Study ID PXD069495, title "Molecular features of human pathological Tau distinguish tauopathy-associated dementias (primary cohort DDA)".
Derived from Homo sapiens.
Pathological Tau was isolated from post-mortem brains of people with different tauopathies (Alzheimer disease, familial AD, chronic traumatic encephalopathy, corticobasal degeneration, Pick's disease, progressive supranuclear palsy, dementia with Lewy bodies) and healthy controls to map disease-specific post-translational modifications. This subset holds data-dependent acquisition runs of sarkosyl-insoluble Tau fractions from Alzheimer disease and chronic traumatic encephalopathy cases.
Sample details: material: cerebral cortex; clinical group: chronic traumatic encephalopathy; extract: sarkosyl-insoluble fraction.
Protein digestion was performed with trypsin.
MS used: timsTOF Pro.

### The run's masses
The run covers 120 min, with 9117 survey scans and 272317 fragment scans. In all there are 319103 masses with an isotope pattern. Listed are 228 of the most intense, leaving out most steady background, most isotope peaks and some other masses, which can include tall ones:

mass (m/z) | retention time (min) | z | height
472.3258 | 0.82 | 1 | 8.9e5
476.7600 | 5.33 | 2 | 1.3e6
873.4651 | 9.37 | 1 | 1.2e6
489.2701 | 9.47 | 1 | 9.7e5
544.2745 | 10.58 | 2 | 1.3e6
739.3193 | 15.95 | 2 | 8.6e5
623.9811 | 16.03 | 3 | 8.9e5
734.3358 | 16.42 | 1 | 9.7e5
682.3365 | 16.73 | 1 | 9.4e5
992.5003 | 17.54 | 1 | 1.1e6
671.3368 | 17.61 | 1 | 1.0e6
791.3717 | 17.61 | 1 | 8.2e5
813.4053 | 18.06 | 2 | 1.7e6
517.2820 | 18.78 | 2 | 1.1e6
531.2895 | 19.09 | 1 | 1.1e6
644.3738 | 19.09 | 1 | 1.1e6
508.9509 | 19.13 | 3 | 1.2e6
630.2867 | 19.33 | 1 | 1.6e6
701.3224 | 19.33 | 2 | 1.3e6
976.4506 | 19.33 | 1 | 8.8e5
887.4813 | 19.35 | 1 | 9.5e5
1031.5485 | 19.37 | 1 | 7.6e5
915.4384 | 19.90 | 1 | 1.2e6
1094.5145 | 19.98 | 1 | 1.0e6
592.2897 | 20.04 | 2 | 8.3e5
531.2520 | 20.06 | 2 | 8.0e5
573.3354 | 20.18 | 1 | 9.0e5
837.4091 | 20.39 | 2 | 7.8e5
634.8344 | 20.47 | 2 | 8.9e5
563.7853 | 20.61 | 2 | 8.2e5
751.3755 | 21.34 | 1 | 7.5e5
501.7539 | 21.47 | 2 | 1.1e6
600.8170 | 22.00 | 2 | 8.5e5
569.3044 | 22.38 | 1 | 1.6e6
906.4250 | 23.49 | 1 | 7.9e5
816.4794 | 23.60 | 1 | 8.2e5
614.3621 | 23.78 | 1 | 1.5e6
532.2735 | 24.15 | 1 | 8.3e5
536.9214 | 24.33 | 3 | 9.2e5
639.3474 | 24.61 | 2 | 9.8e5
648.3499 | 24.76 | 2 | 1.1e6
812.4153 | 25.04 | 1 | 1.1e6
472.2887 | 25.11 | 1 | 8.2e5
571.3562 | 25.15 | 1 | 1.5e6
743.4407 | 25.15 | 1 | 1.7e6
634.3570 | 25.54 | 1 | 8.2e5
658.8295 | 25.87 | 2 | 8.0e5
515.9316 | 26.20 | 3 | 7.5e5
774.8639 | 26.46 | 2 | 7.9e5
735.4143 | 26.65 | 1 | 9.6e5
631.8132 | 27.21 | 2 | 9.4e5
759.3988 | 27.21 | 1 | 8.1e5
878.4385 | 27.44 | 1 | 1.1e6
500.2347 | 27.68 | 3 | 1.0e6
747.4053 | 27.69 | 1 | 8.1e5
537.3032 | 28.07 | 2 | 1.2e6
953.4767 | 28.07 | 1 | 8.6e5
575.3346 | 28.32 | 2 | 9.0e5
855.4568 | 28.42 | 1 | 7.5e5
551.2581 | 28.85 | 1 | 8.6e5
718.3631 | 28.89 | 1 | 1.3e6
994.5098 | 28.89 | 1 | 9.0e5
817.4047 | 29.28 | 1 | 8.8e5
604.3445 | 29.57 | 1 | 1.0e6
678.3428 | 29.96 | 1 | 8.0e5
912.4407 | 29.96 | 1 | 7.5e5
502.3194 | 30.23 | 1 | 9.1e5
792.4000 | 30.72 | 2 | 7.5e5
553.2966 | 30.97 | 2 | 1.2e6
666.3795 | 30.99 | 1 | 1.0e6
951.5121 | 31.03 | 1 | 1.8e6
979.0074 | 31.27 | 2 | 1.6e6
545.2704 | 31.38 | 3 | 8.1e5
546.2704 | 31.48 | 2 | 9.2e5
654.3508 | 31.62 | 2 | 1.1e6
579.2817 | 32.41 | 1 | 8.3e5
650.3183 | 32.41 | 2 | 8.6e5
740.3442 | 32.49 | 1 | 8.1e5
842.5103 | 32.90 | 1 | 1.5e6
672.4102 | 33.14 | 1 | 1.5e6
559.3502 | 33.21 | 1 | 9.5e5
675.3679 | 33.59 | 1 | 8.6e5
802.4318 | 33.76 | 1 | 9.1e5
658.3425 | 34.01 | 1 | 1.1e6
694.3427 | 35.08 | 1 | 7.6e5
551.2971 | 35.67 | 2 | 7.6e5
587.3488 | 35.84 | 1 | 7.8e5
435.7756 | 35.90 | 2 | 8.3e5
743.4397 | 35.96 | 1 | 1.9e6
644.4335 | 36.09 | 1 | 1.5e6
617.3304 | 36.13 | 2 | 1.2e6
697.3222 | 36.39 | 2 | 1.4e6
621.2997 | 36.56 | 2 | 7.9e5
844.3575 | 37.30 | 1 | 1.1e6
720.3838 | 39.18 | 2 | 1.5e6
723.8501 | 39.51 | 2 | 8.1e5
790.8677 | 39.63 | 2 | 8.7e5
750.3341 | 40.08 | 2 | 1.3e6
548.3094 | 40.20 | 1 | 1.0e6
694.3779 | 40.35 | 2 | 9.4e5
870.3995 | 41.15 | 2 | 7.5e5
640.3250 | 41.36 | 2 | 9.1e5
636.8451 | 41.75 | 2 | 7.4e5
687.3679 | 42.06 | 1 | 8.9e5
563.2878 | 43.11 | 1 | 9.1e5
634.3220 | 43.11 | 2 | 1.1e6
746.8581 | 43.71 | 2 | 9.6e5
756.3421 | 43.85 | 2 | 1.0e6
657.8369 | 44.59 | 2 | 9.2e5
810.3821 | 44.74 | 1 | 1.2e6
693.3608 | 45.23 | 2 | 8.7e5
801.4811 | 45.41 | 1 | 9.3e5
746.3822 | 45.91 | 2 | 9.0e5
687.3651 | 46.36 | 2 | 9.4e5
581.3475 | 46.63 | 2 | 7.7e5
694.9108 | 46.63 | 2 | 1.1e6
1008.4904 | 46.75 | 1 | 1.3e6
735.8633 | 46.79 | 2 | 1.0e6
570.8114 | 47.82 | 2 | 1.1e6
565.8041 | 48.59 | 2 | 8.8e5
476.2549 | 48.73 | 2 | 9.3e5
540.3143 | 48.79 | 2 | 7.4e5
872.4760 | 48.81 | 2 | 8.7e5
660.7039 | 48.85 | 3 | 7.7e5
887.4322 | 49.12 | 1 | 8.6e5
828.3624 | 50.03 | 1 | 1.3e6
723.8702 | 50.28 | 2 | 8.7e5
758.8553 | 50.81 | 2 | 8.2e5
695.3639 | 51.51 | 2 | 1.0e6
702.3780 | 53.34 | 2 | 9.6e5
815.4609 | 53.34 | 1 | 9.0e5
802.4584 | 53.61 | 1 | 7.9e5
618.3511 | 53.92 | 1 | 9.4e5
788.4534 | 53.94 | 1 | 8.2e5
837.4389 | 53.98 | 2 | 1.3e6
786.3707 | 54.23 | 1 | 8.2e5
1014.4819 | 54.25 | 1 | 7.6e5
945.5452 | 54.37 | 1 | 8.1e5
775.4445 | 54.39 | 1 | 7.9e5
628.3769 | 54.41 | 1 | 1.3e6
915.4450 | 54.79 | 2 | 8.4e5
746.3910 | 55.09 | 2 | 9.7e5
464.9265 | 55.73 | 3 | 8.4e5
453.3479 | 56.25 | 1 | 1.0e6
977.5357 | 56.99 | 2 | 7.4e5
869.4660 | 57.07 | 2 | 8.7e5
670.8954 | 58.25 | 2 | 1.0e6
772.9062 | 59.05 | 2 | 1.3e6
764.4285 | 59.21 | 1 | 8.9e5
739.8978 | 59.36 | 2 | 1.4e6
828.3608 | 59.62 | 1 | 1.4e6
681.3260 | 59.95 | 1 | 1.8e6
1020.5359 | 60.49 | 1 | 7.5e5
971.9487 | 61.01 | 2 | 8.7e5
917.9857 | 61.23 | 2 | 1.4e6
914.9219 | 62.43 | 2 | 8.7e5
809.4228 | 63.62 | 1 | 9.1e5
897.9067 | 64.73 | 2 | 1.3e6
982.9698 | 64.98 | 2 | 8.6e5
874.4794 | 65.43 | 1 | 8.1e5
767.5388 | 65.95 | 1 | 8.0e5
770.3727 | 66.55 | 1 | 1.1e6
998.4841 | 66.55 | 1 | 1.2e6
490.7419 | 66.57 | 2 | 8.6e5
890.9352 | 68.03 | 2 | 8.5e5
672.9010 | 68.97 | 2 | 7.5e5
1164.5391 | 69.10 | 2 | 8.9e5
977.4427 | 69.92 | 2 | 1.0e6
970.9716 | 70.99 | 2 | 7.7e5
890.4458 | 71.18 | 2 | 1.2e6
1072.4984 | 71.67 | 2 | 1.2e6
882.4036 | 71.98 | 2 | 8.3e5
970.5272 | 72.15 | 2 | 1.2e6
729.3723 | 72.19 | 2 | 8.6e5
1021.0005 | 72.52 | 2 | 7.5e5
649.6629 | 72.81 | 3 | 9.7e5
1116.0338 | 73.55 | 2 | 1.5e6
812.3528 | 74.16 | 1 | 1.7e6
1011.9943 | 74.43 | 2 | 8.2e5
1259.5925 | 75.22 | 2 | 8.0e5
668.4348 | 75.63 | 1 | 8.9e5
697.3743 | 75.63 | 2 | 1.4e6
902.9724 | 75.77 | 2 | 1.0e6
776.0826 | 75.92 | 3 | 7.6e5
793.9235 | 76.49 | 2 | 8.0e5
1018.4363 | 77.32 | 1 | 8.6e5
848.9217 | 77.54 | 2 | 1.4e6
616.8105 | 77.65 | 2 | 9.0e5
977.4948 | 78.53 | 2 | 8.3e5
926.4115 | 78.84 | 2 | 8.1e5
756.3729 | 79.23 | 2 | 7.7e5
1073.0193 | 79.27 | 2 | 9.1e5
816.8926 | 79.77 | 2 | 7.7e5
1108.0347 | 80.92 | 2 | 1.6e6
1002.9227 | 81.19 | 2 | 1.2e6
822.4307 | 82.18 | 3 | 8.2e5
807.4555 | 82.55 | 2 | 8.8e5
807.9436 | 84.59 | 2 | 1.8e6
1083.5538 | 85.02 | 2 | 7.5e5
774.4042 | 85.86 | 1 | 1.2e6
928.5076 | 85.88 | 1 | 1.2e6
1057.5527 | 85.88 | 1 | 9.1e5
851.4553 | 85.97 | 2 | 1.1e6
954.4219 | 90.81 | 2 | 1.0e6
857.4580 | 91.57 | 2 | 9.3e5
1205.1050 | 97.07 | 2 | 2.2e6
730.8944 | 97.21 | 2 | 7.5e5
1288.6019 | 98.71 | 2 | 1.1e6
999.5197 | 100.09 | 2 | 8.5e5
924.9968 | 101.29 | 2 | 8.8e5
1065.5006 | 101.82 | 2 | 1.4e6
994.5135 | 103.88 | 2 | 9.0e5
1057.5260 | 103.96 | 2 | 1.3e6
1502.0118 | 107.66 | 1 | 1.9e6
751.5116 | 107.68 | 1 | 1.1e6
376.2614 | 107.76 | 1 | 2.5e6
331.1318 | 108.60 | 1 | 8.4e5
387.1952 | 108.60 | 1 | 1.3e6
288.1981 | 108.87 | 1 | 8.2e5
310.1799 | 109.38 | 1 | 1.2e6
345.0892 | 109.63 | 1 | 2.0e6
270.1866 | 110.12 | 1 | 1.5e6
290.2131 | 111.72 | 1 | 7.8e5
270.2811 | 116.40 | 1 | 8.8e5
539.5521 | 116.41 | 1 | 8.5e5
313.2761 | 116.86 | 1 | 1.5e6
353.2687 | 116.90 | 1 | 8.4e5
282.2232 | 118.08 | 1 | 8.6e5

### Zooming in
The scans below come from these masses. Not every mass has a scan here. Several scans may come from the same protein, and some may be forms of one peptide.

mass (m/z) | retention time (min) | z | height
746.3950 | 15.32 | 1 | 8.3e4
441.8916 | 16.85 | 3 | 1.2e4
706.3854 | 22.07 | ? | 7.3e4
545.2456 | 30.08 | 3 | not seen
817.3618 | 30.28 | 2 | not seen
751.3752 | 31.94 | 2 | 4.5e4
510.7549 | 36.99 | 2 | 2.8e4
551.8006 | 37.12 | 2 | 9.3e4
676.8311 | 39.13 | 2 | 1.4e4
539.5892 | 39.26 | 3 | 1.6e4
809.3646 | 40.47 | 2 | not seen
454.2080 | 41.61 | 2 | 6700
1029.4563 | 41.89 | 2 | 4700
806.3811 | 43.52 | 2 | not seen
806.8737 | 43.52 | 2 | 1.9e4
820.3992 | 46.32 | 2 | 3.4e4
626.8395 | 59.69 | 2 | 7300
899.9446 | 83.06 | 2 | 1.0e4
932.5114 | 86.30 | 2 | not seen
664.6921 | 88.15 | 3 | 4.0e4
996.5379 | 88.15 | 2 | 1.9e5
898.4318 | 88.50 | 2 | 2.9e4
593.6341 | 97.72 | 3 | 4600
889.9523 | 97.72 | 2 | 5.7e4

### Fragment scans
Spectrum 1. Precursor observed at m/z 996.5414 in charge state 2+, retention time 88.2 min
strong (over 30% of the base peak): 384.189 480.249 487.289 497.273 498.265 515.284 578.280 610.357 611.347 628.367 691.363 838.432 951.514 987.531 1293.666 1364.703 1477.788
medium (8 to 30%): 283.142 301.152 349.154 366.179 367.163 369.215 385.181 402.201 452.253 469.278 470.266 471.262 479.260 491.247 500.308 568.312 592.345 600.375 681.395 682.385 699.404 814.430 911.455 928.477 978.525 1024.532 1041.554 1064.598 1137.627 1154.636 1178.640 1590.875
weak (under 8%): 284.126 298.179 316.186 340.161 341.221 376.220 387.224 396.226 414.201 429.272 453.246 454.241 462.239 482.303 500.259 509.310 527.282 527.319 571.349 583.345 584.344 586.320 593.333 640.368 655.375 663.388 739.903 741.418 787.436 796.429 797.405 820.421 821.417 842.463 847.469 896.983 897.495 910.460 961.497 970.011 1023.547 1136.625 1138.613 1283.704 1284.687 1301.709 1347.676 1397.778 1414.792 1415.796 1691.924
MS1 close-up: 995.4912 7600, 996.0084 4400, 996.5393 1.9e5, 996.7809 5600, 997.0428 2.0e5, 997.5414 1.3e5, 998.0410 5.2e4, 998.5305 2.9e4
Peptide matches:
  QATTIIADNIIFLSDQTK, probability 0.99
Protein: Single-stranded DNA-binding protein, mitochondrial (SSBP1, Q04837)
Explained peaks: 838.432 is y7; 578.280 is y5; 497.273 is b5-H2O; 515.284 is b5; 987.531 is prec-H2O(2+); 1364.703 is y12; 951.514 is y8; 1477.788 is y13; 691.363 is y6; 628.367 is b6; 384.189 is b4-H2O; 611.347 is b6-NH3; 1293.666 is y11; 610.357 is b6-H2O; 487.289 is a5; 491.247 is y4; 402.201 is b4; 1024.532 is b10-NH3; 1041.554 is b10; 681.395 is b7-H2O; 1178.640 is y10; 699.404 is b7; 1064.598 is y9; 301.152 is b3; 814.430 is b8; 682.385 is b7-NH3; 1154.636 is b11; 928.477 is b9; 600.375 is a6; 1590.875 is y14; 911.455 is b9-NH3; 283.142 is b3-H2O; 387.224 is internal-ATTI; 1023.547 is b10-H2O; 1301.709 is b12; 376.220 is y3; 1415.796 is b13 isotope; 429.272 is internal-TTII; 1691.924 is y15; 1347.676 is y12-NH3; 910.460 is b9-H2O; 1136.625 is b11-H2O; 298.179 is internal-TTI-H2O; 820.421 is y7-H2O; 1284.687 is b12-NH3; 284.126 is b3-NH3; 896.983 is y16(2+); 316.186 is internal-TTI; 1397.778 is b13-NH3; 1414.792 is b13; 1283.704 is b12-H2O; 414.201 is internal-IADN; 797.405 is b8-NH3; 341.221 is internal-NII

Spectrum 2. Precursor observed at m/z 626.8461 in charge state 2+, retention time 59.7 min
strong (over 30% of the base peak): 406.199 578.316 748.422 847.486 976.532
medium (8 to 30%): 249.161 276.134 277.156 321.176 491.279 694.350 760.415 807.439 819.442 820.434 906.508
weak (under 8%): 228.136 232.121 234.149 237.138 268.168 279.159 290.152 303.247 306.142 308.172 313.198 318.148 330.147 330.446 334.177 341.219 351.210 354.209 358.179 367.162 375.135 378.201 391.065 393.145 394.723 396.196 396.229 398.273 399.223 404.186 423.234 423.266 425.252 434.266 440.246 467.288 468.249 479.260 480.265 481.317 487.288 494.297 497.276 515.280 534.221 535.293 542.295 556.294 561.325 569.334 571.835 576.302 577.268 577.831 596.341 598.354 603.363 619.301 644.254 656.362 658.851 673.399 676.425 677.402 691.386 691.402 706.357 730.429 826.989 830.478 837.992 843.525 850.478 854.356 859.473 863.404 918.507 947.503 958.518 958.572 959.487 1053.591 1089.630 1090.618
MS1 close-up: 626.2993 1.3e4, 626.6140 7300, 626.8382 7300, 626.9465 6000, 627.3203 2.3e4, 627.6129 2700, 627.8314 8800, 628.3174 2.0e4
Peptide matches:
  YLEVGLSGLSSK, probability 0.99
Protein: Voltage-gated potassium channel KCNC2 (KCNC2, Q96PR1) (or a close relative)
Explained peaks: 748.422 is y8; 976.532 is y10; 847.486 is y9; 578.316 is y6; 406.199 is b3; 249.161 is a2; 491.279 is y5; 321.176 is y3; 277.156 is b2; 958.518 is y10-H2O; 434.266 is y4; 399.223 is internal-LEVG; 1089.630 is y11; 830.478 is y9-NH3; 959.487 is y10-NH3; 480.265 is y10-NH3(2+); 673.399 is y7-H2O; 691.402 is y7; 234.149 is y2; 378.201 is a3

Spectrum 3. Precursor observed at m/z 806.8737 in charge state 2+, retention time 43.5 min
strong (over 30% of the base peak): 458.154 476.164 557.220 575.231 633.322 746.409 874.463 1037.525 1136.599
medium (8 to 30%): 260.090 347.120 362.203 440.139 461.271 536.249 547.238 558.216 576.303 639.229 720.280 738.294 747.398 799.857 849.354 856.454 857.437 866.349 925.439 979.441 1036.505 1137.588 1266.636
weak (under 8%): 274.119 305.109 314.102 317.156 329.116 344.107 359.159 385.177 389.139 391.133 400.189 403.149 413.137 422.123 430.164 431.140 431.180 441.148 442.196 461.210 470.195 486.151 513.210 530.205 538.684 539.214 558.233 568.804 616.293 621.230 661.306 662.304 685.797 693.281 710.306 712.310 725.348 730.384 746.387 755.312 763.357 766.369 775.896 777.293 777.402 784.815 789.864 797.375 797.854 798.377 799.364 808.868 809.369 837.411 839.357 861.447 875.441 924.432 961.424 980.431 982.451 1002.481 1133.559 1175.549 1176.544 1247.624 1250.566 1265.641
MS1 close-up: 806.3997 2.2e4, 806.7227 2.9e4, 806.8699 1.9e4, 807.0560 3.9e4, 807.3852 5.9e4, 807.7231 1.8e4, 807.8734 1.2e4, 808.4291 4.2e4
Peptide matches:
  SGDSEVYQLGDVSQK at M+1, probability 0.90
Protein: Single-stranded DNA-binding protein, mitochondrial (SSBP1, Q04837)
Explained peaks: 633.322 is y6; 1037.525 is y9; 575.231 is b6; 476.164 is b5; 874.463 is y8; 746.409 is y7; 557.220 is b6-H2O; 458.154 is b5-H2O; 1136.599 is y10; 362.203 is y3; 461.271 is y4; 547.238 is a6; 866.349 is b8; 576.303 is y5; 979.441 is b9; 260.090 is b3; 738.294 is b7; 857.437 is y8-NH3; 856.454 is y8-H2O; 1266.636 is y11 isotope; 347.120 is b4; 720.280 is b7-H2O; 359.159 is internal-GDVS; 961.424 is b9-H2O; 329.116 is b4-H2O; 797.854 is prec-NH3(2+); 797.375 is prec-H2O(2+); 431.180 is internal-DSEV; 1265.641 is y11; 568.804 is y10(2+); 1250.566 is b12; 1247.624 is y11-H2O; 725.348 is y13-H2O(2+); 710.306 is a7; 616.293 is y6-NH3

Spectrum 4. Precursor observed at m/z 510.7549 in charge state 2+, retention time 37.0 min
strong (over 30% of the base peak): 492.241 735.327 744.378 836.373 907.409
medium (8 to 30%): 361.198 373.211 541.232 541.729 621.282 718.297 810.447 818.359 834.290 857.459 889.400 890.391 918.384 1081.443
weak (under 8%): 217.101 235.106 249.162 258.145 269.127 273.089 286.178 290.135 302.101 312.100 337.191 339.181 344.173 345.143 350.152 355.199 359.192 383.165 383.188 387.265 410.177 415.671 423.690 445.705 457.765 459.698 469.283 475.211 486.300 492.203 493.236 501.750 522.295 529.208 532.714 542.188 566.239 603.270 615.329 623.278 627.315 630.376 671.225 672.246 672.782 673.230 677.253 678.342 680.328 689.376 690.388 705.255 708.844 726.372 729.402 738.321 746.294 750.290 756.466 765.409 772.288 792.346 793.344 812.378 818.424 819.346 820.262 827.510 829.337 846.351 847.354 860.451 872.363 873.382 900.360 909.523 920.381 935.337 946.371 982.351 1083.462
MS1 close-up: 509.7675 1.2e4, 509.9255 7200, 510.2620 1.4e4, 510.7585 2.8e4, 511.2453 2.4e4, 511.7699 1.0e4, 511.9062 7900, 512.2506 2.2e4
Peptide matches:
  LATNEMWR, probability 0.99
Protein: Single-stranded DNA-binding protein, mitochondrial (SSBP1, Q04837)
Explained peaks: 836.373 is y6; 735.327 is y5; 907.409 is y7; 492.241 is y3; 621.282 is y4; 889.400 is y7-H2O; 718.297 is y5-NH3; 361.198 is y2; 890.391 is y7-NH3; 818.359 is y6-H2O; 344.173 is y2-NH3; 475.211 is y3-NH3; 603.270 is y4-H2O; 819.346 is y6-NH3; 345.143 is internal-TNE; 501.750 is prec-H2O(2+); 286.178 is b3; 383.188 is b4-NH3; 410.177 is y6-NH3(2+)

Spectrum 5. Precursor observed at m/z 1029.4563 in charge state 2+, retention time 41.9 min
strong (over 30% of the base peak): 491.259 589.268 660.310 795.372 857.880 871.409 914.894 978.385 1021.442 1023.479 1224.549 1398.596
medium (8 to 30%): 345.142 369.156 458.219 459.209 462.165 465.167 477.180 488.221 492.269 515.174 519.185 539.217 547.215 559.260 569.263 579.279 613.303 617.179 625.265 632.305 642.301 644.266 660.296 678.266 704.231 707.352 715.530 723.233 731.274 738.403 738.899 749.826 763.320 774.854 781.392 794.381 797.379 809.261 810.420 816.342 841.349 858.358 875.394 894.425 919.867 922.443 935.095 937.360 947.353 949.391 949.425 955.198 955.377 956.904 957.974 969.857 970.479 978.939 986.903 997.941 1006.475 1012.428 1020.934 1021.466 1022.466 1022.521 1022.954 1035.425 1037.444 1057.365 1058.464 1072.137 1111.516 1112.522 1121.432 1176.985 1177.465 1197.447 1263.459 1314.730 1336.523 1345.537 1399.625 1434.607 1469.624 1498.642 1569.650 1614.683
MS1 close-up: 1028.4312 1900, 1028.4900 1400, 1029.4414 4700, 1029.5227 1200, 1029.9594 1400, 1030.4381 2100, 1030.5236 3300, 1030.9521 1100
Peptide matches:
  TELNMAC(pam)NSTQSDTC(pam)LGK, probability 0.99
Protein: Voltage-gated potassium channel KCNC2 (KCNC2, Q96PR1)
Explained peaks: 1398.596 is y12; 491.259 is y4; 1224.549 is y11; 1023.479 is y9; 589.268 is b5; 857.880 is y15(2+); 660.296 is b6; 642.301 is b6-H2O; 707.352 is y6; 458.219 is b4; 978.939 is y17(2+); 488.221 is internal-ELNM; 1035.425 is b9; 816.342 is b7-H2O; 1020.934 is prec-NH3(2+); 1469.624 is y13; 477.180 is internal-C(pam)NST; 922.443 is y8; 794.381 is y7; 632.305 is a6

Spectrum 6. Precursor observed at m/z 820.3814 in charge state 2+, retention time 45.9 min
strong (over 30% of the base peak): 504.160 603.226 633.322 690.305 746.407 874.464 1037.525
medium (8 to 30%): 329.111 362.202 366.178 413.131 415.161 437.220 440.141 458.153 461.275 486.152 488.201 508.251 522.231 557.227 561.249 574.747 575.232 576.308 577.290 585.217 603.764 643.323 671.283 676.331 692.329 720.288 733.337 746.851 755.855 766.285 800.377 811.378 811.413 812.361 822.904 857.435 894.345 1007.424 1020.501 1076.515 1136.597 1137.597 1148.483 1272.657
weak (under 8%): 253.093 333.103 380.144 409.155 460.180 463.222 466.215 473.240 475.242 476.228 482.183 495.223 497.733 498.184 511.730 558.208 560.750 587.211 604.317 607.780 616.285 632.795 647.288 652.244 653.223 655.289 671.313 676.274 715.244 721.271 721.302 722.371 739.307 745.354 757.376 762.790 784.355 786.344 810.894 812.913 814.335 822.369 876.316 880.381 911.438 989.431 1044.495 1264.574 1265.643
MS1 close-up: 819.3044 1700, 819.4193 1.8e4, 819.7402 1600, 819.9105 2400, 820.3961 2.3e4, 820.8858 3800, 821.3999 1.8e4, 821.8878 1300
Peptide matches:
  (fo)-SGDSEVYQLGDVSQK, probability 0.30
  SGDS(fo)EVYQLGDVSQK, probability 0.25
  S(fo)GDSEVYQLGDVSQK, probability 0.20
Localization is not certain.
Protein: Single-stranded DNA-binding protein, mitochondrial (SSBP1, Q04837), if the peptide is right
Explained peaks for the first candidate: 633.322 is y6; 746.407 is y7; 1037.525 is y9; 603.226 is b6; 874.464 is y8; 504.160 is b5; 857.435 is y8-NH3; 486.152 is b5-H2O; 461.275 is y4; 811.378 is prec-H2O(2+); 766.285 is b7; 1137.597 is y10 isotope; 1136.597 is y10; 894.345 is b8; 362.202 is y3; 576.308 is y5; 575.232 is a6; 1020.501 is y9-NH3; 585.217 is b6-H2O; 1007.424 is b9; 1265.643 is y11; 616.285 is y6-NH3; 989.431 is b9-H2O

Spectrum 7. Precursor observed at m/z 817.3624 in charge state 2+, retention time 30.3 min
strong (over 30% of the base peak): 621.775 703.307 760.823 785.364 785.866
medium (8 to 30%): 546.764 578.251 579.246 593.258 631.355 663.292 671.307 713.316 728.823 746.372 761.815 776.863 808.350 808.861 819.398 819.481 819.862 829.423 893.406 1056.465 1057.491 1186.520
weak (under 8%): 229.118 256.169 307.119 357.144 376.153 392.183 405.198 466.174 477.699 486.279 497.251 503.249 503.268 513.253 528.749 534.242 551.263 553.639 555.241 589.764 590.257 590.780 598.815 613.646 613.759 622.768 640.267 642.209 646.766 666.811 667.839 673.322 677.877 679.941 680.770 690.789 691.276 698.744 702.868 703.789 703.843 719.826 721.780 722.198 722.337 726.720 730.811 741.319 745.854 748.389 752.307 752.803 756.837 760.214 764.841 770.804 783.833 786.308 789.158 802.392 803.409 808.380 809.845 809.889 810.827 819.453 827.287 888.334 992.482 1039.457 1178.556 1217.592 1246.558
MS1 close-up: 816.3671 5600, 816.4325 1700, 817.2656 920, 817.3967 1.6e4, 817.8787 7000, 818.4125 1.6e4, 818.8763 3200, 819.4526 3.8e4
Peptide matches:
  IDYGEYM(ox)DKN(deam)NVR, probability 0.50
  IDYGEYM(ox)DKNN(deam)VR, probability 0.45
Localization is not certain.
Protein: Single-stranded DNA-binding protein, mitochondrial (SSBP1, Q04837)
Explained peaks for the first candidate: 785.866 is prec-CH4SO(2+) isotope; 785.364 is prec-CH4SO(2+); 703.307 is y11(2+); 760.823 is y12(2+); 621.775 is y10(2+); 808.861 is prec-NH3(2+); 631.355 is y5; 671.307 is y11-CH4SO(2+); 593.258 is y9(2+); 1056.465 is y8; 728.823 is y12-CH4SO(2+); 578.251 is b5; 746.372 is y6; 893.406 is y7; 713.316 is a6; 808.350 is prec-H2O(2+); 992.482 is y8-CH4SO; 392.183 is b3; 752.803 is y12-NH3(2+) isotope; 229.118 is b2; 680.770 is b11(2+); 888.334 is b7; 1039.457 is y8-NH3; 752.307 is y12-NH3(2+); 528.749 is y8(2+); 503.249 is y4; 721.780 is b12-NH3(2+); 741.319 is b6

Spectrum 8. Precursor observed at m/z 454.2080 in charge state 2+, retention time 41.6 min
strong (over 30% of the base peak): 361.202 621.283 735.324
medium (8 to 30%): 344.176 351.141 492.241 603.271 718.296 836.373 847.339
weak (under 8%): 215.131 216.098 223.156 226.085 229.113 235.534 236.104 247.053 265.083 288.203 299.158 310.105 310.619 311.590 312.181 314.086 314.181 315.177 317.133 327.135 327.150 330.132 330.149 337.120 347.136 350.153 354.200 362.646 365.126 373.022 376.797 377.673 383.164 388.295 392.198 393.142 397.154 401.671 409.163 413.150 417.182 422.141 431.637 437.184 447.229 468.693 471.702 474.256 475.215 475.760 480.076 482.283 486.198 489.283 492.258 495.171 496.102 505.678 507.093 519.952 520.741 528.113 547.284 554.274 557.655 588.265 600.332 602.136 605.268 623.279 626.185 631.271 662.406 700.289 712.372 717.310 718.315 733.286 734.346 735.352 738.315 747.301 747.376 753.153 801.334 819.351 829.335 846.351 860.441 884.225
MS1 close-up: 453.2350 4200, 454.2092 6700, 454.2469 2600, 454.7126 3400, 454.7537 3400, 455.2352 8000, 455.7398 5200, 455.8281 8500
Relative to scan 4, this peptide measures about 113.09 Da lighter. Shared peaks include that scan's y2, y3, y4, y5 and y6.
Peptide matches:
  ATNEMWR, probability 0.99
Protein: Single-stranded DNA-binding protein, mitochondrial (SSBP1, Q04837)
Explained peaks: 735.324 is y5; 621.283 is y4; 361.202 is y2; 492.241 is y3; 718.296 is y5-NH3; 836.373 is y6; 603.271 is y4-H2O; 344.176 is y2-NH3; 819.351 is y6-NH3; 717.310 is y5-H2O; 475.215 is y3-NH3; 216.098 is internal-TN

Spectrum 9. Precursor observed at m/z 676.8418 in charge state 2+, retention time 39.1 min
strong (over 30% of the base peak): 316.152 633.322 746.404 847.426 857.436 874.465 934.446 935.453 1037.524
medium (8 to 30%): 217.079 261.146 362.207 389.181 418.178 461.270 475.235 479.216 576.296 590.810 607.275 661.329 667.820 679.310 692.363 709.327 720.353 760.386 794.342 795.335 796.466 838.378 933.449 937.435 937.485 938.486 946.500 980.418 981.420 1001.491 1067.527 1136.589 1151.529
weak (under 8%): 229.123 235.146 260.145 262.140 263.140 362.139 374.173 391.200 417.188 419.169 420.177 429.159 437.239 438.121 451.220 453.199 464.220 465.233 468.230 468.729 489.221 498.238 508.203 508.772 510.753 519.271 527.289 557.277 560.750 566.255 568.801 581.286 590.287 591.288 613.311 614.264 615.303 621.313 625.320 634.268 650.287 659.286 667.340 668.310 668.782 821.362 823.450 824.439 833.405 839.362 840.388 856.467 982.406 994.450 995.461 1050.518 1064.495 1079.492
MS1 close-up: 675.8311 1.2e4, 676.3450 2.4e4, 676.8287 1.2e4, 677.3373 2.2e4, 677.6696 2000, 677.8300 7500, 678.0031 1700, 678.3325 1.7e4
Peptide matches:
  SEVYQLGDVSQK, probability 0.99
Protein: Single-stranded DNA-binding protein, mitochondrial (SSBP1, Q04837)
Explained peaks: 633.322 is y6; 746.404 is y7; 1037.524 is y9; 874.465 is y8; 316.152 is b3; 857.436 is y8-NH3; 461.270 is y4; 576.296 is y5; 362.207 is y3; 720.353 is b6; 479.216 is b4; 607.275 is b5; 1136.589 is y10; 692.363 is a6; 667.820 is prec-H2O(2+); 217.079 is b2; 451.220 is a4; 235.146 is internal-VY-CO; 615.303 is y6-H2O; 519.271 is y9(2+); 510.753 is y9-NH3(2+); 391.200 is internal-VYQ; 856.467 is y8-H2O; 568.801 is y10(2+); 263.140 is internal-VY

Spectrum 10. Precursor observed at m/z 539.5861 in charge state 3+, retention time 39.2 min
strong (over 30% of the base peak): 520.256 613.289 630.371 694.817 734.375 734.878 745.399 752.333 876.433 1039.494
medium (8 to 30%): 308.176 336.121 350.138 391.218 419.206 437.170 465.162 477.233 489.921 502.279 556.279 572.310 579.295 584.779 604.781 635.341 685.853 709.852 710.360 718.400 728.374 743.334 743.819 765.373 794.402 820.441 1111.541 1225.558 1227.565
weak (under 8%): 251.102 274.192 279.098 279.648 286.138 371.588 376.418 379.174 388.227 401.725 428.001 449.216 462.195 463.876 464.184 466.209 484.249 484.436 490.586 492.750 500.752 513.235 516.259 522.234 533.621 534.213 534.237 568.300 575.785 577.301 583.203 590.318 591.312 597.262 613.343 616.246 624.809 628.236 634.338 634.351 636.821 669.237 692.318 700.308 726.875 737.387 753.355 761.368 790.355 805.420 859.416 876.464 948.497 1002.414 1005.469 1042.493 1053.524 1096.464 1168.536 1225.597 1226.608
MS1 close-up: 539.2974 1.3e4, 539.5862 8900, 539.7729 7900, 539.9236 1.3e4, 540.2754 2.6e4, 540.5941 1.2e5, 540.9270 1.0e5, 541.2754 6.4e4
Peptide matches:
  IDYGEYMDKNNVR, probability 0.99
Protein: Single-stranded DNA-binding protein, mitochondrial (SSBP1, Q04837)
Explained peaks: 752.333 is y12(2+); 694.817 is y11(2+); 613.289 is y10(2+); 876.433 is y7; 745.399 is y6; 630.371 is y5; 1039.494 is y8; 520.256 is y8(2+); 502.279 is y4; 465.162 is internal-DYGE; 584.779 is y9(2+); 1225.558 is y10; 336.121 is internal-DYG; 728.374 is y6-NH3; 350.138 is internal-YGE; 743.334 is y12-H2O(2+); 743.819 is y12-NH3(2+); 604.781 is y10-NH3(2+); 251.102 is internal-DY-CO; 1168.536 is y9; 274.192 is y2; 388.227 is y3; 859.416 is y7-NH3; 613.343 is y5-NH3; 279.098 is internal-DY

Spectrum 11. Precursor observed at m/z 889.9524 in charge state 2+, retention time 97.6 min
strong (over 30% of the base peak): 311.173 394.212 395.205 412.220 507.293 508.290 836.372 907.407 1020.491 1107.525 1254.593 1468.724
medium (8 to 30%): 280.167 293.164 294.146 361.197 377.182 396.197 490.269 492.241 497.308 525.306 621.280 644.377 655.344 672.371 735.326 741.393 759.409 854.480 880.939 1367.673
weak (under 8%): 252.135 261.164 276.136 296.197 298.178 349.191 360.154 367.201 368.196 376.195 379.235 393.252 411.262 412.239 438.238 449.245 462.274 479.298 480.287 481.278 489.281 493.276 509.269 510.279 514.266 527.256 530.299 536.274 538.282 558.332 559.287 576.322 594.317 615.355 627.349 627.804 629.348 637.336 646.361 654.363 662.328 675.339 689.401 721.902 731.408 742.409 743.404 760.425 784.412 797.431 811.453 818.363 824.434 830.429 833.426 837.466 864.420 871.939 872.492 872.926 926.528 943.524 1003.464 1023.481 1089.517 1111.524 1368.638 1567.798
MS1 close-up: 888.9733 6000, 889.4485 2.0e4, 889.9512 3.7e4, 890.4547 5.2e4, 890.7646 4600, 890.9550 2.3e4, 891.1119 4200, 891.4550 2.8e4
Relative to scan 4, this peptide measures about 758.39 Da heavier. Recurring here: scan 4's y2, y3, y4, y5, y6 and y7.
Peptide matches:
  NPVTIFSLATNEMWR, probability 0.99
Protein: Single-stranded DNA-binding protein, mitochondrial (SSBP1, Q04837)
Explained peaks: 1254.593 is y10; 507.293 is b5-H2O; 1107.525 is y9; 907.407 is y7; 394.212 is b4-H2O; 836.372 is y6; 311.173 is b3; 412.220 is b4; 1020.491 is y8; 1468.724 is y12; 672.371 is b6; 294.146 is b3-NH3; 1367.673 is y11; 525.306 is b5; 735.326 is y5; 741.393 is b7-H2O; 759.409 is b7; 293.164 is b3-H2O; 492.241 is y3; 497.308 is a5; 854.480 is b8-H2O; 644.377 is a6; 880.939 is prec-H2O(2+); 655.344 is b6-NH3; 280.167 is internal-PVT-H2O; 621.280 is y4; 361.197 is y2; 558.332 is internal-PVTIF; 943.524 is b9; 411.262 is internal-PVTI; 298.178 is internal-PVT; 654.363 is b6-H2O; 1089.517 is y9-H2O; 627.804 is y10(2+); 818.363 is y6-H2O; 1567.798 is y13; 872.492 is b8; 784.412 is y13(2+); 731.408 is a7; 1003.464 is y8-NH3; 675.339 is y11-H2O(2+)

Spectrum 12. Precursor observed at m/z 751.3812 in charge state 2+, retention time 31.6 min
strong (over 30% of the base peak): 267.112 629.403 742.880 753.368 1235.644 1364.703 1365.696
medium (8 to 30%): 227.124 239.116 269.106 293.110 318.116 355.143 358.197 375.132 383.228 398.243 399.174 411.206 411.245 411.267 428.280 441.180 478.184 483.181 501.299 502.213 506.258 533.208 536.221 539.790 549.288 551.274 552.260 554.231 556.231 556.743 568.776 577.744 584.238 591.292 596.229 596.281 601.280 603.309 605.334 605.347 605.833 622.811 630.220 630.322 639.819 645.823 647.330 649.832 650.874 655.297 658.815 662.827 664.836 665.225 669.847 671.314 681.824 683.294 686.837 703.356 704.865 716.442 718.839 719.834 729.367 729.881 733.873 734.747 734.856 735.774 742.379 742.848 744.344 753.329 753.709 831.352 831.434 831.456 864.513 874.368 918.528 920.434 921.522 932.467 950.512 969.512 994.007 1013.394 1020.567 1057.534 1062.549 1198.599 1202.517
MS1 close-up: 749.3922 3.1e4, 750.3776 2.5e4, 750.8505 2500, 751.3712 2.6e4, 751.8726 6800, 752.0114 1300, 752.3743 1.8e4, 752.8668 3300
Peptide matches:
  HESETTTSLVLER, probability 0.99
Protein: Single-stranded DNA-binding protein, mitochondrial (SSBP1, Q04837)
Explained peaks: 742.880 is prec-NH3(2+); 1235.644 is y11; 267.112 is b2; 629.403 is y5; 1365.696 is y12 isotope; 1364.703 is y12; 239.116 is a2; 1198.599 is b11; 918.528 is y8; 742.379 is prec-H2O(2+); 483.181 is b4; 584.238 is b5; 716.442 is y6

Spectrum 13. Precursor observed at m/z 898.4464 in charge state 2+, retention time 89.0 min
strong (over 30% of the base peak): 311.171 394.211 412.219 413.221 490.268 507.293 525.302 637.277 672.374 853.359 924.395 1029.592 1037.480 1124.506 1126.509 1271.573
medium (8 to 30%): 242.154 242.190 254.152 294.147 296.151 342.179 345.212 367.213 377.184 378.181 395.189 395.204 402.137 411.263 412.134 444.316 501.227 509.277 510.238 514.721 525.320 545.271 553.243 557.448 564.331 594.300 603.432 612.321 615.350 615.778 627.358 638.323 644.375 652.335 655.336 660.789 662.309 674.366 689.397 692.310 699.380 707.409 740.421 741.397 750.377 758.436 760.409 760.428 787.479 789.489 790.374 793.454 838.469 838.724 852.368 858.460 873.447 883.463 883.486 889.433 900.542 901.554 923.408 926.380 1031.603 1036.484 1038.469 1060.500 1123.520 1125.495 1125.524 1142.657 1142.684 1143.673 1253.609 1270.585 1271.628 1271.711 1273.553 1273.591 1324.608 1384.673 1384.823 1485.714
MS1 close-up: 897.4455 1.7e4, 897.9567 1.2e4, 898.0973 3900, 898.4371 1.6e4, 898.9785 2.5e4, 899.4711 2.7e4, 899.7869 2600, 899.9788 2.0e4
Relative to scan 11, this peptide measures about 16.99 Da heavier. Shared peaks include that scan's b3, b4, b5 and b6. Moved by the same mass: scan 11's y6 to 853.359, y7 to 924.395, y8 to 1037.480, y9 to 1124.506, y10 to 1271.573.
Peptide matches:
  NPVTIFSLATN(deam)EM(ox)WR, probability 0.90
Protein: Single-stranded DNA-binding protein, mitochondrial (SSBP1, Q04837)
Explained peaks: 394.211 is b4-H2O; 1271.573 is y10; 507.293 is b5-H2O; 1124.506 is y9; 1037.480 is y8; 924.395 is y7; 412.219 is b4; 672.374 is b6; 525.302 is b5; 853.359 is y6; 311.171 is b3; 637.277 is y4; 655.336 is b6-NH3; 1485.714 is y12; 741.397 is b7-H2O; 1384.673 is y11; 294.147 is b3-NH3; 644.375 is a6; 411.263 is internal-PVTI; 889.433 is prec-H2O(2+); 1271.628 is b12-NH3; 395.189 is b4-NH3; 510.238 is y8-H2O(2+)

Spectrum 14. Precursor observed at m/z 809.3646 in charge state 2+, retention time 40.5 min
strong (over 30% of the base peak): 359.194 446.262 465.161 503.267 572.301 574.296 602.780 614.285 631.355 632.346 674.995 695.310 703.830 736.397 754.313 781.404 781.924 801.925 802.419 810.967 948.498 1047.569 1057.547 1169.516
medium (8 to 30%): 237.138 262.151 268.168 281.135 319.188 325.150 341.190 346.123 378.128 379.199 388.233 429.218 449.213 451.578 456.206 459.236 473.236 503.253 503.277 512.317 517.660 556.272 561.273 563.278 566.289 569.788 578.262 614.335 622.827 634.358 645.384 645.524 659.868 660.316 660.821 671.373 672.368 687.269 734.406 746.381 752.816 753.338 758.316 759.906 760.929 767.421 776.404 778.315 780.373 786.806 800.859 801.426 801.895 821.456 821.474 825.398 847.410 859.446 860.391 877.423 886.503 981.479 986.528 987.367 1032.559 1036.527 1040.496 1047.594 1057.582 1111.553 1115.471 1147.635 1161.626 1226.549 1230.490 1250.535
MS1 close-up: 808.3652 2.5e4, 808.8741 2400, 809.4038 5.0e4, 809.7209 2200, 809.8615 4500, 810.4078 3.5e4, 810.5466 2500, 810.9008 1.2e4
Compared with scan 10, the neutral mass is about 0.98 Da heavier. Shared peaks include that scan's y3. Moved by the same mass: scan 10's y4 to 503.253, y5 to 631.355, y6 to 746.381, y7 to 877.423, y9 to 1169.516.
Peptide matches:
  IDYGEYMDKN(deam)NVR, probability 0.98
Protein: Single-stranded DNA-binding protein, mitochondrial (SSBP1, Q04837)
Explained peaks: 631.355 is y5; 695.310 is y11(2+); 1169.516 is y9; 503.253 is y4; 1230.490 is b10; 752.816 is y12(2+); 860.391 is y7-NH3; 1040.496 is y8; 746.381 is y6; 1226.549 is y10; 877.423 is y7; 987.367 is b8; 800.859 is prec-NH3(2+); 614.335 is y5-NH3; 388.233 is y3; 1115.471 is b9

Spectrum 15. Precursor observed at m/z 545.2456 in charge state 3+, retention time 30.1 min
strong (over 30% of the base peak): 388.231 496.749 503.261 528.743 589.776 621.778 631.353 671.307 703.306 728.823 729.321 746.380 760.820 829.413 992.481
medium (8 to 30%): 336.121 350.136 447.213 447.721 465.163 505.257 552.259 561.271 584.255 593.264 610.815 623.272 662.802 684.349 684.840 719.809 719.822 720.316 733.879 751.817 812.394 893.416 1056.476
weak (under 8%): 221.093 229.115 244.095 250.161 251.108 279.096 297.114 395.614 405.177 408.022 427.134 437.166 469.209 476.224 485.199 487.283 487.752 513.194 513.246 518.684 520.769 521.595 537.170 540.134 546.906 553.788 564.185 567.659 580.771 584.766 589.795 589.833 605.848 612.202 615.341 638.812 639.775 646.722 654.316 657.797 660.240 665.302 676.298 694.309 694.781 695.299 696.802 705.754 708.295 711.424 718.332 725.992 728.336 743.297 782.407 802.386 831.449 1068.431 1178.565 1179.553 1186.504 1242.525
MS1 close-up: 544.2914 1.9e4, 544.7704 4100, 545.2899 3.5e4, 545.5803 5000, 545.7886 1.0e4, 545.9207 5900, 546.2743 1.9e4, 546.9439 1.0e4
Relative to scan 14, the neutral mass is about 16.00 Da heavier. Recurring here: scan 14's y3, y4, y5 and y6. Moved by the same mass, divided by the ion's charge: scan 14's y7 to 893.416, y8 to 1056.476, y11(2+) to 703.306, y12(2+) to 760.820.
Peptide matches:
  IDYGEYM(ox)DKN(deam)NVR, probability 0.98
Protein: Single-stranded DNA-binding protein, mitochondrial (SSBP1, Q04837)
Explained peaks: 760.820 is y12(2+); 621.778 is y10(2+); 703.306 is y11(2+); 829.413 is y7-CH4SO; 729.321 is y12-CH4SO(2+) isotope; 631.353 is y5; 671.307 is y11-CH4SO(2+); 728.823 is y12-CH4SO(2+); 746.380 is y6; 589.776 is y10-CH4SO(2+); 528.743 is y8(2+); 503.261 is y4; 388.231 is y3; 992.481 is y8-CH4SO; 893.416 is y7; 350.136 is internal-YGE; 336.121 is internal-DYG; 447.213 is y7(2+); 751.817 is y12-H2O(2+); 1056.476 is y8; 465.163 is internal-DYGE; 584.255 is y9-H2O(2+); 593.264 is y9(2+); 469.209 is y11(3+); 279.096 is internal-DY; 221.093 is internal-YG; 229.115 is b2

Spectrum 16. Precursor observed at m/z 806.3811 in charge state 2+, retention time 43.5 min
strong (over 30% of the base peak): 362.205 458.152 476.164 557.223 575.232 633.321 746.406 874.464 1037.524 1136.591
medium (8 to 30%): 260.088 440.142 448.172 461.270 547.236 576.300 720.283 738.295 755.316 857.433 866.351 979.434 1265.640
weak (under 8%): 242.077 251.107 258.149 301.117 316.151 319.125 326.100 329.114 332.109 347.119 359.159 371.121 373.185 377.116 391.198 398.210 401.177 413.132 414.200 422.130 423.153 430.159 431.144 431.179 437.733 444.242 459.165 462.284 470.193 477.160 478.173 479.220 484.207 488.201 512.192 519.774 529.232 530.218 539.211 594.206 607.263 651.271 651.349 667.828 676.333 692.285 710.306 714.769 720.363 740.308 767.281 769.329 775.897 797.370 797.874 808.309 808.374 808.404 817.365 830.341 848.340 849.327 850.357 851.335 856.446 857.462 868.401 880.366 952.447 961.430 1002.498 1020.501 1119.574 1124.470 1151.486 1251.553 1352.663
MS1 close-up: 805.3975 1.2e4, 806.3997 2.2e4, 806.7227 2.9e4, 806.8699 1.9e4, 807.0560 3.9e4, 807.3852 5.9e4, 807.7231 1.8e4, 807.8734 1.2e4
Compared with scan 9, this peptide measures about 259.08 Da heavier. Shared peaks include scan 9's y3, y4, y5, y6, y7, y8, y9 and y10. Moved by the same mass: that scan's b2 to 476.164 (b5 here), b3 to 575.232 (b6 here), b4 to 738.295 (b7 here), b5 to 866.351 (b8 here), b6 to 979.434 (b9 here).
Peptide matches:
  SGDSEVYQLGDVSQK, probability 0.99
Protein: Single-stranded DNA-binding protein, mitochondrial (SSBP1, Q04837)
Explained peaks: 1037.524 is y9; 633.321 is y6; 746.406 is y7; 575.232 is b6; 874.464 is y8; 476.164 is b5; 1136.591 is y10; 458.152 is b5-H2O; 557.223 is b6-H2O; 362.205 is y3; 738.295 is b7; 547.236 is a6; 866.351 is b8; 857.433 is y8-NH3; 461.270 is y4; 979.434 is b9; 576.300 is y5; 260.088 is b3; 1265.640 is y11; 720.283 is b7-H2O; 797.874 is prec-NH3(2+); 391.198 is internal-VYQ; 347.119 is b4; 329.114 is b4-H2O; 1020.501 is y9-NH3; 797.370 is prec-H2O(2+); 667.828 is y12-H2O(2+); 849.327 is b8-NH3; 848.340 is b8-H2O; 431.179 is internal-DSEV; 1151.486 is b11; 359.159 is internal-GDVS; 1352.663 is y12; 316.151 is internal-SEV; 961.430 is b9-H2O; 856.446 is y8-H2O; 332.109 is internal-DSE; 437.733 is y8(2+); 319.125 is a4; 444.242 is y4-NH3; 258.149 is y2-NH3; 1119.574 is y10-NH3; 242.077 is b3-H2O; 414.200 is internal-QLGD

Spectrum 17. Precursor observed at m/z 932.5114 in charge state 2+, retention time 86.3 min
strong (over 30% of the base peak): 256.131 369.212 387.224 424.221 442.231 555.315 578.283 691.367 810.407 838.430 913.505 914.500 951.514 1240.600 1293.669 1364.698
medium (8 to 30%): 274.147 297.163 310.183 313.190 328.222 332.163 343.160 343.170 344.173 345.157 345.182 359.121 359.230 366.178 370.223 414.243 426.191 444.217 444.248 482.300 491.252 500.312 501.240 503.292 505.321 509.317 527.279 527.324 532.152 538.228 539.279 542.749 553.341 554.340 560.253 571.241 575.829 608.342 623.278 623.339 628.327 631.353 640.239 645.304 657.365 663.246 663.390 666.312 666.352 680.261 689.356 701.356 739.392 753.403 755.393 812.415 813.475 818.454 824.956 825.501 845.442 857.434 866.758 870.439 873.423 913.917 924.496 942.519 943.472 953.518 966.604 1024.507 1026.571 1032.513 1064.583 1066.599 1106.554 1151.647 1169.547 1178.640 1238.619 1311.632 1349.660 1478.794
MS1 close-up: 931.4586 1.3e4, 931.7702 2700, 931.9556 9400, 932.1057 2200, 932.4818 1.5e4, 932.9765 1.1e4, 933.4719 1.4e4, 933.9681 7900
Against scan 1, this peptide measures about 128.06 Da lighter. Shared peaks include scan 1's y5, y6, y7, y8, y9, y10, y11 and y12. Moved by the same mass: that scan's b5 to 387.224 (b4 here), b6 to 500.312 (b5 here), b10 to 913.505 (b9 here), b11 to 1026.571 (b10 here).
Peptide matches:
  ATTIIADNIIFLSDQTK, probability 0.99
Protein: Single-stranded DNA-binding protein, mitochondrial (SSBP1, Q04837)
Explained peaks: 951.514 is y8; 838.430 is y7; 578.283 is y5; 256.131 is b3-H2O; 369.212 is b4-H2O; 387.224 is b4; 1364.698 is y12; 691.367 is y6; 1293.669 is y11; 913.505 is b9; 359.230 is a4; 482.300 is b5-H2O; 500.312 is b5; 553.341 is b6-H2O; 1064.583 is y9; 1178.640 is y10; 328.222 is internal-TII; 491.252 is y4; 739.392 is y13(2+); 343.160 is internal-DNI; 1026.571 is b10

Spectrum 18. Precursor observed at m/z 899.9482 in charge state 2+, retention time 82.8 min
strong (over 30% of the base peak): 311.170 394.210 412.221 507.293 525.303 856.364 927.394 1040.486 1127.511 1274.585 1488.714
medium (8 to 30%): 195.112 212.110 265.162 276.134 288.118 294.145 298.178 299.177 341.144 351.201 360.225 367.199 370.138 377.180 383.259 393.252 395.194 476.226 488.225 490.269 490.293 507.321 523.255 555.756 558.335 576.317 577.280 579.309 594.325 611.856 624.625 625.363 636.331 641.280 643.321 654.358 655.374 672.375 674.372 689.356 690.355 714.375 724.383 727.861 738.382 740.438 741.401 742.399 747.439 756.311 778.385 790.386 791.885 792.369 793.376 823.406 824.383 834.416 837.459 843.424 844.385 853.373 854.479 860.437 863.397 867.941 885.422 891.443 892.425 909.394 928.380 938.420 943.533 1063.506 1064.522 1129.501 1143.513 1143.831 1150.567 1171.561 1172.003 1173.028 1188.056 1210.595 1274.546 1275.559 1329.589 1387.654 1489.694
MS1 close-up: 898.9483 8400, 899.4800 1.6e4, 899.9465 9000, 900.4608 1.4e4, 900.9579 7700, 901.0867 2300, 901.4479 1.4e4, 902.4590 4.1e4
Against scan 13, the neutral mass is about 3.00 Da heavier. Recurring here: that scan's b3, b4, b5 and b6. Moved by the same mass: scan 13's y6 to 856.364, y7 to 927.394, y8 to 1040.486, y9 to 1127.511, y10 to 1274.585.
Peptide matches:
  NPVTIFSLATNEM(ox)W(kyn)R, probability 0.85
Protein: Single-stranded DNA-binding protein, mitochondrial (SSBP1, Q04837)
Explained peaks: 1127.511 is y9; 927.394 is y7; 394.210 is b4-H2O; 507.293 is b5-H2O; 412.221 is b4; 1274.585 is y10; 1040.486 is y8; 311.170 is b3; 856.364 is y6; 525.303 is b5; 1488.714 is y12; 672.375 is b6; 854.479 is b8-H2O; 294.145 is b3-NH3; 863.397 is y7-CH4SO; 395.194 is b4-NH3; 654.358 is b6-H2O; 1387.654 is y11; 641.280 is y4; 298.178 is internal-PVT; 891.443 is prec-NH3(2+); 834.416 is y14-NH3(2+); 943.533 is b9; 792.369 is y6-CH4SO; 555.756 is y9-NH3(2+); 741.401 is b7-H2O; 1210.595 is y10-CH4SO; 867.941 is prec-CH4SO(2+); 909.394 is y7-H2O

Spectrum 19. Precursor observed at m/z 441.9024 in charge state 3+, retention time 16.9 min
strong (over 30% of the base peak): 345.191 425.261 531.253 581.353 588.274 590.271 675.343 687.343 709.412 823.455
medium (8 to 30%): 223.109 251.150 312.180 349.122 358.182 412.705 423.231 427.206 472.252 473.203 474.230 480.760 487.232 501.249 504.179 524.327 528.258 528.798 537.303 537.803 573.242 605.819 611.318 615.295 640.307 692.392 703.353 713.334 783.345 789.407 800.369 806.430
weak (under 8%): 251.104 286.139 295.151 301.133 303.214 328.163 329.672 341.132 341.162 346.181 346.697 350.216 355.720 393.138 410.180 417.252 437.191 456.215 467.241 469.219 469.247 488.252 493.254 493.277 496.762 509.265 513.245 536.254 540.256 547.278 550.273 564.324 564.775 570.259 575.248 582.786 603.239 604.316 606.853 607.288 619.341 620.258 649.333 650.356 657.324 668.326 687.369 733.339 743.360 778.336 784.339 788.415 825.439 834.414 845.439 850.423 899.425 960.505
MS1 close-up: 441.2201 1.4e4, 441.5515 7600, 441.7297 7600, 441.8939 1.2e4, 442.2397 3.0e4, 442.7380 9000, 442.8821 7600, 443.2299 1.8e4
Peptide matches:
  SYLHNQGVIHR, probability 0.99
Protein: Serine/threonine-protein kinase PAK 5 (PAK5, Q9P286)
Explained peaks: 425.261 is y3; 823.455 is y7; 709.412 is y6; 581.353 is y5; 806.430 is y7-NH3; 800.369 is b7; 537.803 is y9(2+) isotope; 783.345 is b7-NH3; 524.327 is y4; 312.180 is y2; 537.303 is y9(2+); 472.252 is y8-NH3(2+); 480.760 is y8(2+); 528.798 is y9-NH3(2+); 615.295 is b5; 223.109 is a2; 692.392 is y6-NH3; 501.249 is b4; 528.258 is internal-YLHN; 251.104 is b2; 346.181 is b3-H2O; 437.191 is internal-HNQG; 493.254 is internal-LHNQ; 295.151 is y2-NH3; 899.425 is b8; 960.505 is y8; 564.324 is y5-NH3; 743.360 is b6; 346.697 is y6-NH3(2+)

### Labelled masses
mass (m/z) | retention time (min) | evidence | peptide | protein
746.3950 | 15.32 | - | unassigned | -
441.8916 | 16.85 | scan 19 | SYLHNQGVIHR | PAK5
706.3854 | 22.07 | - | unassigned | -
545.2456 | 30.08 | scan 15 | IDYGEYM(ox)DKN(deam)NVR | SSBP1
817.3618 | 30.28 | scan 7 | IDYGEYM(ox)DKN(deam)NVR (site uncertain) | SSBP1
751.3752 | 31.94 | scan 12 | HESETTTSLVLER | SSBP1
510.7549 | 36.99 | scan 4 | LATNEMWR | SSBP1
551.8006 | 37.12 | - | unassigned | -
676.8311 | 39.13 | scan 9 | SEVYQLGDVSQK | SSBP1
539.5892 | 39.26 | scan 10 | IDYGEYMDKNNVR | SSBP1
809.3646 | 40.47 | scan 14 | IDYGEYMDKN(deam)NVR | SSBP1
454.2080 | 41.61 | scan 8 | ATNEMWR | SSBP1
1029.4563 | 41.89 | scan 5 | TELNMAC(pam)NSTQSDTC(pam)LGK | KCNC2
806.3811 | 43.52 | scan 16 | SGDSEVYQLGDVSQK | SSBP1
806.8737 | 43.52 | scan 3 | SGDSEVYQLGDVSQK at M+1 | SSBP1
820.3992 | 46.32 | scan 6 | (fo)-SGDSEVYQLGDVSQK (only a guess) | SSBP1, if the peptide is right
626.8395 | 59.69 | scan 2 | YLEVGLSGLSSK | KCNC2 (or a close relative)
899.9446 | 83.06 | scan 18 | NPVTIFSLATNEM(ox)W(kyn)R | SSBP1
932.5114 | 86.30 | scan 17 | ATTIIADNIIFLSDQTK | SSBP1
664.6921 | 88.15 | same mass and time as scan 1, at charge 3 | QATTIIADNIIFLSDQTK | SSBP1
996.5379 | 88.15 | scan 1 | QATTIIADNIIFLSDQTK | SSBP1
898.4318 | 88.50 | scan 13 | NPVTIFSLATN(deam)EM(ox)WR | SSBP1
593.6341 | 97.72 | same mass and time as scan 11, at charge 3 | NPVTIFSLATNEMWR | SSBP1
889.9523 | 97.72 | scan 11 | NPVTIFSLATNEMWR | SSBP1

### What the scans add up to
- Scans 1, 3, 4, 7, 8, 9, 10, 11, 12, 13, 14, 15, 16, 17 and 18: 9 peptides of Single-stranded DNA-binding protein, mitochondrial (SSBP1, Q04837). These scans cover residues 16-28, 52-81, 114-126 and 128-145 of its 148 residues. Scan 6 may belong here too.
- Scans 2 and 5: 2 peptides of Voltage-gated potassium channel KCNC2 (KCNC2, Q96PR1). These scans cover residues 327-338 and 511-528 of its 638 residues. 1 of the peptides could also come from a close relative.